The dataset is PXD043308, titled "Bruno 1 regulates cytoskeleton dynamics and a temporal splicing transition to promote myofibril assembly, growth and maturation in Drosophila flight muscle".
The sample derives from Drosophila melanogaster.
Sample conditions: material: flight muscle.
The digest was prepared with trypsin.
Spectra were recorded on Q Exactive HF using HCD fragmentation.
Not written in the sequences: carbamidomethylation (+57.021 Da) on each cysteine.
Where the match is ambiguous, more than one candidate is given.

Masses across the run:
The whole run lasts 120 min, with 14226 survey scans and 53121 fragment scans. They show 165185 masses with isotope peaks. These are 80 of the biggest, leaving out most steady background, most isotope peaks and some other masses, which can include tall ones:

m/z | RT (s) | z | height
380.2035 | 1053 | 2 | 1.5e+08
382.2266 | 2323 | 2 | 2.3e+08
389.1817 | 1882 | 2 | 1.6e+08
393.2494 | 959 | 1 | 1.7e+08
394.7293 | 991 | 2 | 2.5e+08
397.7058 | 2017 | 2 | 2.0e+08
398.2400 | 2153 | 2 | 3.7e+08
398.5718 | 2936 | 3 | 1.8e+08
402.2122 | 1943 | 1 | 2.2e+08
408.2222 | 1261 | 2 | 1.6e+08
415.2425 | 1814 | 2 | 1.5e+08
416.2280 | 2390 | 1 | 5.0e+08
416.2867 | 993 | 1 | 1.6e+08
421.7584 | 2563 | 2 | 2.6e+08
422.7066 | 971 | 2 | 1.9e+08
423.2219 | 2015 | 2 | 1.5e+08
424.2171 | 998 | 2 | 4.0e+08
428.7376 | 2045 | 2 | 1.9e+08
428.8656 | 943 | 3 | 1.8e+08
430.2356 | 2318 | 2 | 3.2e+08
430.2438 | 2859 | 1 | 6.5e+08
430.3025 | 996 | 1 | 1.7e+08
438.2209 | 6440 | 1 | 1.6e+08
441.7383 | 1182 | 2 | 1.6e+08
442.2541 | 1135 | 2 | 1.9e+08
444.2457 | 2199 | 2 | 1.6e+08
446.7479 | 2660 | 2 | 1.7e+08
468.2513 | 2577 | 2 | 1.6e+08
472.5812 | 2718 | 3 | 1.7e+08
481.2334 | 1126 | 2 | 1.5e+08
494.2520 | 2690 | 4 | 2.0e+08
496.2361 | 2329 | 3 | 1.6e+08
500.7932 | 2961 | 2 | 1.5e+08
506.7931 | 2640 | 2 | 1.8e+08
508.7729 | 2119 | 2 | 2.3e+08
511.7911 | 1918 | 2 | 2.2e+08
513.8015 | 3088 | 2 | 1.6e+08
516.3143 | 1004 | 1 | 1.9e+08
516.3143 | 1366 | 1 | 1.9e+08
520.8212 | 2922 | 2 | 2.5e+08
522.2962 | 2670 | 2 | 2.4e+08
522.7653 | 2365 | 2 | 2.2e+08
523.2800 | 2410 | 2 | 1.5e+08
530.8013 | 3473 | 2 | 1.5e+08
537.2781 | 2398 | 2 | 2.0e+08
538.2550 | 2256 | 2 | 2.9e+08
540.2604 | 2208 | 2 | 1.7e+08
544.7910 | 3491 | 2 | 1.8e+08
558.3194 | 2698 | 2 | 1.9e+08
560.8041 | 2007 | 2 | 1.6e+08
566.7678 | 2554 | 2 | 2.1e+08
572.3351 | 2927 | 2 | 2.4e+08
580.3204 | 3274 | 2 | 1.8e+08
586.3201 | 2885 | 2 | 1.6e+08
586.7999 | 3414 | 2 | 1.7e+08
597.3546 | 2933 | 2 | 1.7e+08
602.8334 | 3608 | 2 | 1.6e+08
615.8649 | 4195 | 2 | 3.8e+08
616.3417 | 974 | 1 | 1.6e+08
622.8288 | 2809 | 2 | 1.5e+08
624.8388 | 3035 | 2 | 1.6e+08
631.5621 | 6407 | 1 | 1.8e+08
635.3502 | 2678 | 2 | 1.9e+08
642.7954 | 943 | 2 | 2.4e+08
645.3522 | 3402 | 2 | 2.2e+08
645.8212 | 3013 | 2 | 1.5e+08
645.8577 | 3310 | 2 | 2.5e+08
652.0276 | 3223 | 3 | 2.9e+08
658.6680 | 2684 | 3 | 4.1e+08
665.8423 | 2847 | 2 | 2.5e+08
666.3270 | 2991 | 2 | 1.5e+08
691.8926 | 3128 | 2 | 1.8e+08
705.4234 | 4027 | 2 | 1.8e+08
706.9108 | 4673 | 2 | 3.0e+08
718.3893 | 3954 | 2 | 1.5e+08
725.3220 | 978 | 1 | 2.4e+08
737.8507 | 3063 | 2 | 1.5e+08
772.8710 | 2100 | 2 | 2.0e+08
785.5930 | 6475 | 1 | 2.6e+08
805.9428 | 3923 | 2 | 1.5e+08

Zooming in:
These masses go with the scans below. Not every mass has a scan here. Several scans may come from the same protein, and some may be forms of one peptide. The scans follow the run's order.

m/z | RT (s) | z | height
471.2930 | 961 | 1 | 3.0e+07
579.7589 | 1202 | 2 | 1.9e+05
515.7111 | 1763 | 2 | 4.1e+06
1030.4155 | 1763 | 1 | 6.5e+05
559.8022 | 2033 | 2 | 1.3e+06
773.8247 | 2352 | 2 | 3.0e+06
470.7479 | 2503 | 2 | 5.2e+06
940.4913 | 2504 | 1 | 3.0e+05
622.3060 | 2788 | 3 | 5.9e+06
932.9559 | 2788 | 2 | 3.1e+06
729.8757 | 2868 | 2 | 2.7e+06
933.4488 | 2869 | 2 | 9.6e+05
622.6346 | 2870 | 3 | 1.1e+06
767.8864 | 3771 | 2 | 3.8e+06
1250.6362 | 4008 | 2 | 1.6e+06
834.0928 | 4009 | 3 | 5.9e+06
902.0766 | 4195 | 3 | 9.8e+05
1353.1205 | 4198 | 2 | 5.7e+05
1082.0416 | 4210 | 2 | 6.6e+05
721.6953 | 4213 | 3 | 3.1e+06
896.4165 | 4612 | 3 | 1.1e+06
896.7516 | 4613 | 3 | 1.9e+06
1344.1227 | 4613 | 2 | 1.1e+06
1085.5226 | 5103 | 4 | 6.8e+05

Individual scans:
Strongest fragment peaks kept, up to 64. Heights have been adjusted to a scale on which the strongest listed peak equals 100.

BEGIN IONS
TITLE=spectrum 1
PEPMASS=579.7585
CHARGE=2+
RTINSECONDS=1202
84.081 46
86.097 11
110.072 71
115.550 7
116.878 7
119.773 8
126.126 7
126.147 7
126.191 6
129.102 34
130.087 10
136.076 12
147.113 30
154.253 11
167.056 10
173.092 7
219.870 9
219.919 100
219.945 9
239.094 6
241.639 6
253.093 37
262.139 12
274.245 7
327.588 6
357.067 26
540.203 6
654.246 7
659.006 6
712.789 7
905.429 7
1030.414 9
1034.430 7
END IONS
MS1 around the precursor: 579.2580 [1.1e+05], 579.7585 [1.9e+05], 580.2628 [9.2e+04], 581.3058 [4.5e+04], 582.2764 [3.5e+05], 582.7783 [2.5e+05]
Likeliest peptide: HDTADNLEDK isolated at M+1 (very likely, 85%)
Fragment annotation:
  84.081 imm(K-17)
  86.097 imm(L/I)
  110.072 imm(H)
  129.102 y1-18
  130.087 y1-17
  147.113 y1
  253.093 b2
  262.139 y2
  540.203 b5
  654.246 b6
  905.429 y8

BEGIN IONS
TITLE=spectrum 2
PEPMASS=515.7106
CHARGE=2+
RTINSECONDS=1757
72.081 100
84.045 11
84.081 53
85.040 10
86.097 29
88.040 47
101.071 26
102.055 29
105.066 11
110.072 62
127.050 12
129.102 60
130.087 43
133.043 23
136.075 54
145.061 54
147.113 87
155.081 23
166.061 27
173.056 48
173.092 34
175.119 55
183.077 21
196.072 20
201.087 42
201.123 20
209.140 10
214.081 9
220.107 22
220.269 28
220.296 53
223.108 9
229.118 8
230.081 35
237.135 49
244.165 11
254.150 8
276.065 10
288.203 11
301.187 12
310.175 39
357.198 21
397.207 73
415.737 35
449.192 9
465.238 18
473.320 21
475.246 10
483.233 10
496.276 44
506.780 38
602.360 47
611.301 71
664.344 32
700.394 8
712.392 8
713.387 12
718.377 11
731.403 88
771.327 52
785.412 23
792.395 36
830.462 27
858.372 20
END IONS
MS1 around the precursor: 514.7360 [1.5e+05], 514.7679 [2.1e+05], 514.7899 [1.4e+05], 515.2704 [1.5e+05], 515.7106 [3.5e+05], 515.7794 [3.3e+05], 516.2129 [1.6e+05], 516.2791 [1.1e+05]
Likeliest peptide: DGSCDVSYK (near certain, 99%)
Fragment annotation:
  72.081 imm(V)
  84.081 imm(K-17)
  88.040 a1
  129.102 y1-18
  130.087 y1-17
  133.043 imm(C(cam))
  136.075 imm(Y)
  145.061 a2
  147.113 y1
  173.056 b2
  310.175 y2
  397.207 y3
  449.192 y8-18^2+
  496.276 y4
  611.301 y5
  771.327 y6
  858.372 y7

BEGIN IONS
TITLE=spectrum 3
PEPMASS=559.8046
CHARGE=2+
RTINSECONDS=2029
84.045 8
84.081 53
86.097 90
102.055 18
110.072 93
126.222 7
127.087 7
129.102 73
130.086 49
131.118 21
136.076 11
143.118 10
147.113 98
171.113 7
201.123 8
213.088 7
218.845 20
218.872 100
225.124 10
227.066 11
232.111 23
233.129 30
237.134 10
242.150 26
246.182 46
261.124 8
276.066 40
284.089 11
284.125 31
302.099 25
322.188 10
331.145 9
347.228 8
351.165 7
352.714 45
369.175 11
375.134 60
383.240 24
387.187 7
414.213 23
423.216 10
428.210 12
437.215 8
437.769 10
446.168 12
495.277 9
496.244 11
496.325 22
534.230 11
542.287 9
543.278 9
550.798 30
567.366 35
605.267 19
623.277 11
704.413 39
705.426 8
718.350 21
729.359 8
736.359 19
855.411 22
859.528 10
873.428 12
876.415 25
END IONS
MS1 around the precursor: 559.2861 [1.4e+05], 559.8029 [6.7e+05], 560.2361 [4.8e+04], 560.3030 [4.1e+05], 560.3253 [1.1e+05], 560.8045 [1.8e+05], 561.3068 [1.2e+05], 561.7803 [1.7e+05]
Likeliest peptide: EN[+0.9840]GIHAIHVK (near certain, 99%)
Fragment annotation:
  84.045 imm(E-18)
  84.081 imm(K-17)
  86.097 imm(L/I)
  102.055 a1
  110.072 imm(H)
  129.102 y1-18
  130.086 y1-17
  143.118 int. GI-28
  147.113 y1
  171.113 int. GI
  227.066 b2-18
  237.134 int. HV
  246.182 y2
  284.089 b3-18
  302.099 b3
  322.188 int. IHA
  352.714 y6^2+
  383.240 y3
  428.210 b8-18^2+
  437.215 b8^2+
  437.769 y8^2+
  495.277 y9^2+
  496.325 y4
  534.230 b5-18
  550.798 parent-18^2+
  567.366 y5
  605.267 b6-18
  623.277 b6
  704.413 y6
  718.350 b7-18
  736.359 b7
  855.411 b8-18
  873.428 b8

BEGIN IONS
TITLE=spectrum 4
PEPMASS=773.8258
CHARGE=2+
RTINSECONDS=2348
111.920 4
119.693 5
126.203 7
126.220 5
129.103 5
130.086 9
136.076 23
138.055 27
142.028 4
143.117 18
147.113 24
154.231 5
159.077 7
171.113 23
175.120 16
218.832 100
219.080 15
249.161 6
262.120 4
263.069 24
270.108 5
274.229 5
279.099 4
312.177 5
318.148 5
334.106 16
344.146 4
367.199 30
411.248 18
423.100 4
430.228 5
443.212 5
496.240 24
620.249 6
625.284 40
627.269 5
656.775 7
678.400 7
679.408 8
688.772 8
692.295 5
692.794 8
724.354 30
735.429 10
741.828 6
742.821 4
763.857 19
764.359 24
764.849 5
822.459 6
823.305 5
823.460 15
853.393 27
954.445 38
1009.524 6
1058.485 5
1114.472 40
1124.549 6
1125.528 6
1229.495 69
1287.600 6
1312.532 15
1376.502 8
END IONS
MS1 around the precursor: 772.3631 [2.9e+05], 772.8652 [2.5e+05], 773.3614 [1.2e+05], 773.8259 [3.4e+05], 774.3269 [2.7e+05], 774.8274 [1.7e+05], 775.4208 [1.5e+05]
Likeliest peptide: VAM[+15.9949]DCTEVEEGYK (near certain, 99%)
Fragment annotation:
  129.103 y1-18
  130.086 y1-17
  136.076 imm(Y)
  143.117 a2
  147.113 y1
  171.113 b2
  219.080 int. AM[+15.9949]
  263.069 int. M[+15.9949]D
  318.148 b3
  334.106 int. AM[+15.9949]D
  367.199 y3
  423.100 int. M[+15.9949]DC
  496.240 y4
  625.284 y5
  656.775 y11-64^2+
  688.772 y11^2+
  724.354 y6
  741.828 parent-64^2+
  823.305 b7
  853.393 y7
  954.445 y8
  1114.472 y9
  1229.495 y10
  1312.532 y11-64

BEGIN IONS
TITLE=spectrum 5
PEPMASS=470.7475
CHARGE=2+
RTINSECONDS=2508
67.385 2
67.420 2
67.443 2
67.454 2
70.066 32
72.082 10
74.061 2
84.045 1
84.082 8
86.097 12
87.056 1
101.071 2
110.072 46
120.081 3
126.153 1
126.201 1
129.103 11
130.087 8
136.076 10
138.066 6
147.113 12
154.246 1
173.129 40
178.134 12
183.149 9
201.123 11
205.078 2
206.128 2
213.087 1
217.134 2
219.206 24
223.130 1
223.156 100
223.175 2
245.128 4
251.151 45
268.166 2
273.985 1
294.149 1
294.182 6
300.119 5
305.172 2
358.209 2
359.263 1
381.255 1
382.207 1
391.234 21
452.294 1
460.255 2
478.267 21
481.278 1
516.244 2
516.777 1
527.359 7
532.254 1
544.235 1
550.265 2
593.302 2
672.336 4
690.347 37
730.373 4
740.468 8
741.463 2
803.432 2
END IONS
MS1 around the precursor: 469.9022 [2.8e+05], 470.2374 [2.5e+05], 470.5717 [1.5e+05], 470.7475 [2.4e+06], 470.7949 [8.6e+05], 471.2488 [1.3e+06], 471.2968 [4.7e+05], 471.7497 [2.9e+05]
Likeliest peptide: HIPDSPFK (near certain, 99%)
Fragment annotation:
  70.066 imm(P)
  84.082 imm(K-17)
  86.097 imm(L/I)
  110.072 imm(H)
  120.081 imm(F)
  129.103 y1-18
  130.087 y1-17
  147.113 y1
  213.087 int. PD
  217.134 int. PF-28
  223.156 a2
  245.128 int. PF
  251.151 b2
  294.182 y2
  300.119 int. PDS
  391.234 y3
  460.255 y4-18
  478.267 y4
  532.254 b5-18
  550.265 b5
  672.336 y6-18
  690.347 y6
  803.432 y7

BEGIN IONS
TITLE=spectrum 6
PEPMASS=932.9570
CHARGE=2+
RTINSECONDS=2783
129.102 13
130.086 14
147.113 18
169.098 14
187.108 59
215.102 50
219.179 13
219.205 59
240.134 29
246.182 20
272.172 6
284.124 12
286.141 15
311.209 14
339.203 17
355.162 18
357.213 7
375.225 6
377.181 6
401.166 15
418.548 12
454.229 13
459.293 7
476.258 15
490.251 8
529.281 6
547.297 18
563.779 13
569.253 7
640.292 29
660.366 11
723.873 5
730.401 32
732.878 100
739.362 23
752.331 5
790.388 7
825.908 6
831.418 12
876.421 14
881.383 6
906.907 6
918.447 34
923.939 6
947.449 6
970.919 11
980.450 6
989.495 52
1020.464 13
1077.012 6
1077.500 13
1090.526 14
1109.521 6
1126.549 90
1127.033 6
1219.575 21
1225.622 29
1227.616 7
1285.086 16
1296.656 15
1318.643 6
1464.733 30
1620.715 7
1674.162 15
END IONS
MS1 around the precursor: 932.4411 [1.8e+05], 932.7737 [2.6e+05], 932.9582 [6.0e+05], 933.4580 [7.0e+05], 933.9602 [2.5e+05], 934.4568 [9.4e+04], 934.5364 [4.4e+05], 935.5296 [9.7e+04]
Likeliest peptide: DVADPAAVHASGNGLDEVK (near certain, 99%)
Fragment annotation:
  129.102 y1-18
  130.086 y1-17
  147.113 y1
  169.098 int. PA
  187.108 a2
  215.102 b2
  240.134 int. PAA
  246.182 y2
  284.124 int. ADP
  286.141 b3
  339.203 int. PAAV
  355.162 int. ADPA
  357.213 y3-18
  375.225 y3
  401.166 b4
  476.258 int. PAAVH
  490.251 y4
  547.297 int. PAAVHA
  563.779 y11^2+
  569.253 b6
  640.292 b7
  660.366 y6
  723.873 y15-18^2+
  732.878 y15^2+
  739.362 b8
  790.388 y16^2+
  825.908 y17^2+
  831.418 y8
  876.421 b9
  918.447 y9
  923.939 parent-18^2+
  947.449 b10
  989.495 y10
  1109.521 y11-17
  1126.549 y11
  1225.622 y12
  1296.656 y13
  1464.733 y15

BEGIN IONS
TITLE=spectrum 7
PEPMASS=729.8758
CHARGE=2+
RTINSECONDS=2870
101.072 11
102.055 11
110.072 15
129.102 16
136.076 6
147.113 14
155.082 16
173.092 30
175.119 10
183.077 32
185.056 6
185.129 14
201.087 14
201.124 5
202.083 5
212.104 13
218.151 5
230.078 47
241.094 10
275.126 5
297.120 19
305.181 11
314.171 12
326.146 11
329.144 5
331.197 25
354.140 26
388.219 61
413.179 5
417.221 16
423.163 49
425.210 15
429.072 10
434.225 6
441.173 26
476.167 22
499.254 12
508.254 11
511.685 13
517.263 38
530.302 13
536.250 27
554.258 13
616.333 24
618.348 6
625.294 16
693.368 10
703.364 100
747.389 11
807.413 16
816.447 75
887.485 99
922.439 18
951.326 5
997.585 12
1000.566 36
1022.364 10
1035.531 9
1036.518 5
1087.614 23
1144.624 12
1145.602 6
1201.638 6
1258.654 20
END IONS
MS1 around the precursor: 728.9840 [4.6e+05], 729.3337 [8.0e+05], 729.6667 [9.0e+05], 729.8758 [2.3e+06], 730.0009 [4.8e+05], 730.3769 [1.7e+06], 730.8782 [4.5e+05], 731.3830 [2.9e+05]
Likeliest peptide: EAGGGSLAISVEGPSK (near certain, 99%)
Fragment annotation:
  102.055 a1
  129.102 y1-18
  147.113 y1
  155.082 int. GP
  173.092 a2
  183.077 b2-18
  185.129 int. LA
  201.087 b2
  201.124 int. SL
  202.083 int. GGS
  297.120 b4-18
  314.171 y3-17
  331.197 y3
  354.140 b5-18
  388.219 y4
  441.173 b6-18
  499.254 y5-18
  517.263 y5
  554.258 b7-18
  616.333 y6
  625.294 b8-18
  703.364 y7
  816.447 y8
  887.485 y9
  1000.566 y10
  1144.624 y12
  1201.638 y13
  1258.654 y14
Likely interfering peptide: DNVTWHHSESM[+15.9949]VEAIESAK (3+, m/z 729.33): y2 218.151, b2 230.078, y3 305.181, b3 329.144, y4 434.225, y6 618.348, y7 747.389

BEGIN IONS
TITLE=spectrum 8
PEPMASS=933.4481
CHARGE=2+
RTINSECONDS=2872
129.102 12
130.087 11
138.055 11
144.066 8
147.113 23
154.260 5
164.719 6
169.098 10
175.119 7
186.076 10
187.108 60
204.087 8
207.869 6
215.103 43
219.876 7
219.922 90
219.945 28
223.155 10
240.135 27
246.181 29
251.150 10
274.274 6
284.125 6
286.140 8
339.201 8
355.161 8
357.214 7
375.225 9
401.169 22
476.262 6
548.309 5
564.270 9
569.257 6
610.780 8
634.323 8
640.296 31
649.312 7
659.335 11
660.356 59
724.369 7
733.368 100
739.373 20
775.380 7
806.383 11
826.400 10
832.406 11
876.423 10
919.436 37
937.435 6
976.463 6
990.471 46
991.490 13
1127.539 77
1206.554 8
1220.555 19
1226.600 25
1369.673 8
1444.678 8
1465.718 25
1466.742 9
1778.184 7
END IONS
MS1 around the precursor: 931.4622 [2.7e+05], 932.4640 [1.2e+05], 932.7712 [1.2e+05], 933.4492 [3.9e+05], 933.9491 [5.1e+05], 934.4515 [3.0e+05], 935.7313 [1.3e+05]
Against scan 6, this peptide measures about 0.98 Da heavier. The peaks in common include scan 6's b6, b7, b8, b9, y1, y2, y3 and y6. Shifted by that mass, divided by the ion's charge: scan 6's y8 to 832.406, y9 to 919.436, y10 to 990.471, y11 to 1127.539, y11^2+ to 564.270.
Likeliest peptide: DVADPAAVHASGN[+0.9840]GLDEVK (near certain, 99%)
Fragment annotation:
  129.102 y1-18
  130.087 y1-17
  147.113 y1
  169.098 int. PA
  187.108 a2
  215.103 b2
  240.135 int. PAA
  246.181 y2
  284.125 int. ADP
  286.140 b3
  339.201 int. PAAV
  355.161 int. ADPA
  357.214 y3-18
  375.225 y3
  401.169 b4
  476.262 int. PAAVH
  564.270 y11^2+
  569.257 b6
  640.296 b7
  660.356 y6
  724.369 y15-18^2+
  733.368 y15^2+
  739.373 b8
  775.380 y7
  826.400 y17^2+
  832.406 y8
  876.423 b9
  919.436 y9
  990.471 y10
  1127.539 y11
  1206.554 b13
  1226.600 y12
  1465.718 y15

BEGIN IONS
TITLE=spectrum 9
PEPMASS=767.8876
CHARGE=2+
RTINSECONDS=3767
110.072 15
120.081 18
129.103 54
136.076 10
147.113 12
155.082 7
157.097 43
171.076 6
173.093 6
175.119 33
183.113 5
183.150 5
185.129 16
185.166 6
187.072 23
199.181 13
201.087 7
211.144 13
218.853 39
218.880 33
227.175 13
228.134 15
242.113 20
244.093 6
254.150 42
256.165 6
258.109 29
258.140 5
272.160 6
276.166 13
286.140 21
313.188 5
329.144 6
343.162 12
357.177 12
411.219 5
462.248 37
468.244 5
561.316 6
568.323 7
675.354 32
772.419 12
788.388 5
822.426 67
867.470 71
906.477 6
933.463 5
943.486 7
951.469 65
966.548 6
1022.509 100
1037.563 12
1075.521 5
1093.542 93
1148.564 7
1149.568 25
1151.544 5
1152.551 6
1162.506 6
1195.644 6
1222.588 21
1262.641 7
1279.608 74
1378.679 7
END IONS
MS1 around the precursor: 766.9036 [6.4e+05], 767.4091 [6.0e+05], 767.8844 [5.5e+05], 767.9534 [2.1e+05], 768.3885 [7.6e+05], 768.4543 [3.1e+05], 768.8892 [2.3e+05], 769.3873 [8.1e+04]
Likeliest peptide: GVVGEAAEFNVWTR (near certain, 99%)
Fragment annotation:
  120.081 imm(F)
  129.103 a2
  157.097 b2
  173.093 int. EA-28
  175.119 y1
  187.072 int. GE
  201.087 int. EA
  256.165 b3
  258.109 int. GEA
  276.166 y2
  286.140 int. VGE
  313.188 b4
  329.144 int. GEAA
  357.177 int. VGEA
  462.248 y3
  561.316 y4
  675.354 y5
  822.426 y6
  933.463 y7-18
  951.469 y7
  1022.509 y8
  1075.521 y9-18
  1093.542 y9
  1222.588 y10
  1279.608 y11
  1378.679 y12

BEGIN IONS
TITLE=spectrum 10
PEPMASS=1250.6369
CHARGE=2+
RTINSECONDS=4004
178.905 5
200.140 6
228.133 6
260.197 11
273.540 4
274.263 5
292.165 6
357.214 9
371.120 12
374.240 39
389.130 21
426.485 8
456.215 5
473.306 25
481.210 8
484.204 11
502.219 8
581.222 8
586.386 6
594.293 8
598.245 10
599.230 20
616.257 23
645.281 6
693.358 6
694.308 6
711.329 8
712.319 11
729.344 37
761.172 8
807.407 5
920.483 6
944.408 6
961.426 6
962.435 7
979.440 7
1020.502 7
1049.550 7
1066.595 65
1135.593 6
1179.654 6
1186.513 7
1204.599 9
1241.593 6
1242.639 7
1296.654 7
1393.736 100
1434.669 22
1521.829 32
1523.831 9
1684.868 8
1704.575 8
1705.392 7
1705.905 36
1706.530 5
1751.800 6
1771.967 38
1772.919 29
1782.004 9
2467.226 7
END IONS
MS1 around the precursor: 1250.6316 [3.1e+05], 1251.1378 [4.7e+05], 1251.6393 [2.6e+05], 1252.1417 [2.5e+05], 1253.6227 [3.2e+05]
Likeliest peptide: DDGTLNISYKPTEPGYYIVNLK (near certain, 99%)
Fragment annotation:
  200.140 int. LN-28
  228.133 int. LN
  260.197 y2
  292.165 int. YK
  357.214 y3-17
  371.120 b4-18
  374.240 y3
  389.130 b4
  473.306 y4
  481.210 int. PGYY
  484.204 b5-18
  502.219 b5
  586.386 y5
  594.293 b11-17^2+
  598.245 b6-18
  599.230 b6-17
  616.257 b6
  693.358 int. PGYYIV
  711.329 b7-18
  712.319 b7-17
  729.344 b7
  961.426 b9-18
  962.435 b9-18 13C
  979.440 b9
  1049.550 y9-17
  1066.595 y9
  1135.593 y20^2+
  1204.599 b11
  1393.736 y12
  1434.669 b13
  1521.829 y13
  1684.868 y14
  1751.800 b16

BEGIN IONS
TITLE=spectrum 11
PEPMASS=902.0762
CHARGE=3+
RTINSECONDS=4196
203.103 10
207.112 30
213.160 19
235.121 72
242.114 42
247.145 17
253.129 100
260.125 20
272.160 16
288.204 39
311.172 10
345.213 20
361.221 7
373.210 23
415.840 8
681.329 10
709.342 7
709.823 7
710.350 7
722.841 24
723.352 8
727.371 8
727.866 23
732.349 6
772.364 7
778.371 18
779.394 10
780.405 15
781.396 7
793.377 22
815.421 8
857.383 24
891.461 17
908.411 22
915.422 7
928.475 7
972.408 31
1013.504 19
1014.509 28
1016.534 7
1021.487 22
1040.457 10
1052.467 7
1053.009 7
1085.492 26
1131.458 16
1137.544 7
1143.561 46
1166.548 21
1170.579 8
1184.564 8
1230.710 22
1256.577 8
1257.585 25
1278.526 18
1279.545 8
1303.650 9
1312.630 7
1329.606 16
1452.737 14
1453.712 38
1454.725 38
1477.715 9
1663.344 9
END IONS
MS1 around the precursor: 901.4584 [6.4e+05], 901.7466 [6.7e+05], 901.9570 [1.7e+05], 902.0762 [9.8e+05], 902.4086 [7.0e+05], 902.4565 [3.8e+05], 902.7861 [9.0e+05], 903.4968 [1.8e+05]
Likeliest peptide: IVAPSGTDDDCFIQVIDGEM[+15.9949]YSVR isolated at M+1 (likely, 65%); or IVAPSGTDDDCFIQ[+0.9840]VIDGEM[+15.9949]YSVR (long shot, 25%)
A deamidated peptide is hard to tell from a heavier isotope of the unmodified one.
Fragment annotation, assuming the first:
  213.160 b2
  361.221 y3
  778.371 y13-17^2+
  857.383 y7
  908.411 y8-64
  915.422 y15-18^2+
  972.408 y8
  1085.492 y9
  1131.458 b11
  1166.548 y10-18
  1184.564 y10
  1278.526 b12
  1312.630 y11

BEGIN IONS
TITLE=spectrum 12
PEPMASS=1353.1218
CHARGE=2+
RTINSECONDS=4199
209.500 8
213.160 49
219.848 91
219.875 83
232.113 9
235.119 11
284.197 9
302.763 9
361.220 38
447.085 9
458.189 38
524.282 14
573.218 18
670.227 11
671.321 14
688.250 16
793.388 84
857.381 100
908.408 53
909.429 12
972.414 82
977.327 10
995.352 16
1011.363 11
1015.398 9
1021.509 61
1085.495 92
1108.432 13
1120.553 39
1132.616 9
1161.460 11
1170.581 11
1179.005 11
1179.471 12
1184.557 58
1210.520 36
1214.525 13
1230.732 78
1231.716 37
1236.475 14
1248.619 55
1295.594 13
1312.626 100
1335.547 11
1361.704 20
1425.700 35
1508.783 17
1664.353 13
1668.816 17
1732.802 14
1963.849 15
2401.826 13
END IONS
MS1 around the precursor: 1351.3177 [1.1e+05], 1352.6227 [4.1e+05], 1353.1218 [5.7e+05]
Likeliest peptide: IVAPSGTDDDCFIQVIDGEM[+15.9949]YSVR isolated at M+2 (near certain, 99%)
Fragment annotation:
  213.160 b2
  284.197 b3
  361.220 y3
  458.189 int. PSGTD
  524.282 y4
  573.218 int. PSGTDD
  671.321 y5
  793.388 y7-64
  857.381 y7
  908.408 y8-64
  972.414 y8
  1085.495 y9
  1184.557 y10
  1210.520 y21^2+
  1248.619 y11-64
  1295.594 y23^2+
  1312.626 y11
  1361.704 y12-64
  1425.700 y12
  1508.783 y13-64
  1668.816 y14-64
  1732.802 y14

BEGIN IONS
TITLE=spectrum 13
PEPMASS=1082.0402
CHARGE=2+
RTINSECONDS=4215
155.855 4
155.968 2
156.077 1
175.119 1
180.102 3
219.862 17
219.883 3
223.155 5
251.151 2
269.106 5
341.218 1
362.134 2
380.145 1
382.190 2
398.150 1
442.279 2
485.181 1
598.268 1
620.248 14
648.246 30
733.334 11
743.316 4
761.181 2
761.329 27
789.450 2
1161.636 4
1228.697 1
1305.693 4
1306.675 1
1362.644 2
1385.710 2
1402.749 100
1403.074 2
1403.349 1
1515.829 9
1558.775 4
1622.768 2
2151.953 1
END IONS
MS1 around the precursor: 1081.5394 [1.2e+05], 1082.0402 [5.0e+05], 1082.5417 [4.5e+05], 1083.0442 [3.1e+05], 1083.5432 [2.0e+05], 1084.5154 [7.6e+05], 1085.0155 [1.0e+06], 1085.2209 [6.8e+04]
Likeliest peptide: YSEMHIPGSPFQFTVGPLR (very likely, 90%)
Fragment annotation:
  175.119 y1
  223.155 int. HI-28
  251.151 int. HI
  269.106 int. MH
  362.134 b3-18
  380.145 b3
  382.190 int. MHI
  398.150 int. EMH
  442.279 y4
  485.181 int. SEMH
  620.248 a5
  648.246 b5
  733.334 a6
  743.316 b6-18
  761.329 b6
  789.450 y7
  1161.636 y10
  1305.693 y12
  1385.710 y13-17
  1402.749 y13
  1515.829 y14

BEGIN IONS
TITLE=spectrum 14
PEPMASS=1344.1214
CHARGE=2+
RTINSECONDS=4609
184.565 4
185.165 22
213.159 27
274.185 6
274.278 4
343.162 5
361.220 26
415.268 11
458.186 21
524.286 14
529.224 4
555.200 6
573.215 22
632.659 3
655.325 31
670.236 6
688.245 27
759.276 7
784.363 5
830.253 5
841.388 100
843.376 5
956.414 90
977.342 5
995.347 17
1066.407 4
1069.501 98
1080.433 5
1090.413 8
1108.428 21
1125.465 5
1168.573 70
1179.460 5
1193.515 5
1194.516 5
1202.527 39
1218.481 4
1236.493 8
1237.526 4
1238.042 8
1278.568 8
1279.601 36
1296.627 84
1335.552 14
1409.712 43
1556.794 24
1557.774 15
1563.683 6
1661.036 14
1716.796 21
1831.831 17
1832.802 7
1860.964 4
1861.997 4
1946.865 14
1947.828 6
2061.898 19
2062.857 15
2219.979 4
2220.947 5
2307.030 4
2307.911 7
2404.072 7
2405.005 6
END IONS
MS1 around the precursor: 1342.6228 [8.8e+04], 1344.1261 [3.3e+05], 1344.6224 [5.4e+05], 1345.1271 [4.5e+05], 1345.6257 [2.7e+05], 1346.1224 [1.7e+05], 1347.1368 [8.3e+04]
Likeliest peptide: IVAPSGTDDDCFIQVIDGEMYSVR (near certain, 99%)
Fragment annotation:
  185.165 a2
  213.159 b2
  274.185 y2
  343.162 int. PSGT
  361.220 y3
  458.186 int. PSGTD
  524.286 y4
  573.215 int. PSGTDD
  655.325 y5
  784.363 y6
  841.388 y7
  956.414 y8
  1069.501 y9
  1168.573 y10
  1193.515 y21-18^2+
  1202.527 y21^2+
  1238.042 y22^2+
  1278.568 y23-18^2+
  1279.601 y11-17
  1296.627 y11
  1409.712 y12
  1556.794 y13
  1716.796 y14
  1831.831 y15
  1946.865 y16
  2061.898 y17
  2219.979 y19
  2307.030 y20
  2404.072 y21

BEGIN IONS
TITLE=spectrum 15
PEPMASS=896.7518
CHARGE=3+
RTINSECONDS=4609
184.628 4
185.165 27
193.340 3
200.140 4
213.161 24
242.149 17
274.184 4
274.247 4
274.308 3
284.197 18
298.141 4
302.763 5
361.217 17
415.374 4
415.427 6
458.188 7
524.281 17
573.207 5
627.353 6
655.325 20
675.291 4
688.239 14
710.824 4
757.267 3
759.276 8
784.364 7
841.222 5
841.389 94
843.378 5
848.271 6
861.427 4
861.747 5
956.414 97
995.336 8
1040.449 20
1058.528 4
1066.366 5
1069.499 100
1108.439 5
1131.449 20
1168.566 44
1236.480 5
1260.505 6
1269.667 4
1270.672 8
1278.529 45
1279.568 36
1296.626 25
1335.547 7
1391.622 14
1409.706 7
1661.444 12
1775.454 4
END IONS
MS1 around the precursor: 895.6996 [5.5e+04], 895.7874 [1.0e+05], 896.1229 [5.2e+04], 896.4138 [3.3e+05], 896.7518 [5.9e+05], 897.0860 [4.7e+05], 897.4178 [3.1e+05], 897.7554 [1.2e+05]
Likeliest peptide: IVAPSGTDDDCFIQVIDGEMYSVR isolated at M+1 (near certain, 99%)
Fragment annotation:
  185.165 a2
  213.161 b2
  242.149 int. IQ
  274.184 y2
  284.197 b3
  361.217 y3
  458.188 int. PSGTD
  524.281 y4
  655.325 y5
  784.364 y6
  841.389 y7
  956.414 y8
  1069.499 y9
  1131.449 b11
  1168.566 y10
  1260.505 b12-18
  1278.529 b12
  1296.626 y11
  1391.622 b13
  1409.706 y12

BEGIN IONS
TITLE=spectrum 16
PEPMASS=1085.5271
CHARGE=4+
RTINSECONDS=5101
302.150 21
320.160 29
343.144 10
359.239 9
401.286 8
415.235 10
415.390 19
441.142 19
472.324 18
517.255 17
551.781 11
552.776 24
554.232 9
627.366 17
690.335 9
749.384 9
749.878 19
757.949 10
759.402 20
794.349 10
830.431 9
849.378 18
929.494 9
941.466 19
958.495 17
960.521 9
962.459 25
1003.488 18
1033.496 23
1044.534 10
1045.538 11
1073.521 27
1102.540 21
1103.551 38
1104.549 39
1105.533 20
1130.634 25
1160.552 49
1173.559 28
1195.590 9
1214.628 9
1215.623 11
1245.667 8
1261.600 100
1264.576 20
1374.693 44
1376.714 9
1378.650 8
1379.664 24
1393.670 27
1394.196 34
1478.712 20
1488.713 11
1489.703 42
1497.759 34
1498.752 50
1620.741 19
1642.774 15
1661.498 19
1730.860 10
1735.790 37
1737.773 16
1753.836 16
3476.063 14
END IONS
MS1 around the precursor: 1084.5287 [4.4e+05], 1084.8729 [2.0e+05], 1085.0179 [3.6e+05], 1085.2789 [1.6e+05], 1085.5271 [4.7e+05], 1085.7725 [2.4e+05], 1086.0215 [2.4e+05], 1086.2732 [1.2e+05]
Likeliest peptide: MPGITSFDLAACVTSPSNVTEDAEIQEVEDGLYAVHFVPK isolated at M+2 (very likely, 90%)
Fragment annotation:
  627.366 y5
  849.378 b8
  960.521 y8
  962.459 b9
  1033.496 b10
  1104.549 b11
  1130.634 y10
  1245.667 y11
  1264.576 b12
  1374.693 y12
  1393.670 y25^2+
  1478.712 y27-18^2+
  1730.860 y15
  1735.790 b17

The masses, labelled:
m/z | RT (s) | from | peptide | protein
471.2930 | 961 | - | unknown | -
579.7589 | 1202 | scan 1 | HDTADNLEDK isolated at M+1 | -
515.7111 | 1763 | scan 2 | DGSCDVSYK | cher
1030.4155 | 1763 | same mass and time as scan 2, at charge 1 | DGSCDVSYK | cher
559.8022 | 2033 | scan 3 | EN[+0.9840]GIHAIHVK | cher
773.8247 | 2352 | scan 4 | VAM[+15.9949]DCTEVEEGYK | cher
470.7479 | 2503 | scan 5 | HIPDSPFK | cher
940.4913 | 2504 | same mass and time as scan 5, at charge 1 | HIPDSPFK | cher
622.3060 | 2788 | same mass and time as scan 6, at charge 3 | DVADPAAVHASGNGLDEVK | cher
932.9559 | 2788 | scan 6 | DVADPAAVHASGNGLDEVK | cher
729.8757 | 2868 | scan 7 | EAGGGSLAISVEGPSK | cher
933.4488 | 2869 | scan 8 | DVADPAAVHASGN[+0.9840]GLDEVK | cher
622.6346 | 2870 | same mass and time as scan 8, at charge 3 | DVADPAAVHASGN[+0.9840]GLDEVK | cher
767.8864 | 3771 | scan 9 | GVVGEAAEFNVWTR | cher
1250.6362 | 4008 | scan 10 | DDGTLNISYKPTEPGYYIVNLK | cher
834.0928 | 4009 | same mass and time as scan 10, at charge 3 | DDGTLNISYKPTEPGYYIVNLK | cher
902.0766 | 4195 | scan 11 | IVAPSGTDDDCFIQVIDGEM[+15.9949]YSVR isolated at M+1 (uncertain) | cher
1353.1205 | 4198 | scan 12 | IVAPSGTDDDCFIQVIDGEM[+15.9949]YSVR isolated at M+2 | cher
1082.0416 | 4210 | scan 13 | YSEMHIPGSPFQFTVGPLR | cher
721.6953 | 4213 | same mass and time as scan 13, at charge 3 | YSEMHIPGSPFQFTVGPLR | cher
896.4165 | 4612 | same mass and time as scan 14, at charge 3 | IVAPSGTDDDCFIQVIDGEMYSVR | cher
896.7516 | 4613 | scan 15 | IVAPSGTDDDCFIQVIDGEMYSVR isolated at M+1 | cher
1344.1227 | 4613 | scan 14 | IVAPSGTDDDCFIQVIDGEMYSVR | cher
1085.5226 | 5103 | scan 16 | MPGITSFDLAACVTSPSNVTEDAEIQEVEDGLYAVHFVPK isolated at M+2 | cher

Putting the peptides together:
- Scans 2, 3, 4, 5, 6, 7, 8, 9, 10, 11, 12, 13, 14, 15 and 16: 11 peptides of Filamin-A (cher, Q9VEN1). These scans cover residues 1662-1683, 1732-1771, 1782-1800, 1817-1846, 1856-1864, 1881-1888, 1934-1957, 1962-1971, 1989-2007 and 2036-2048 of its 2210 residues.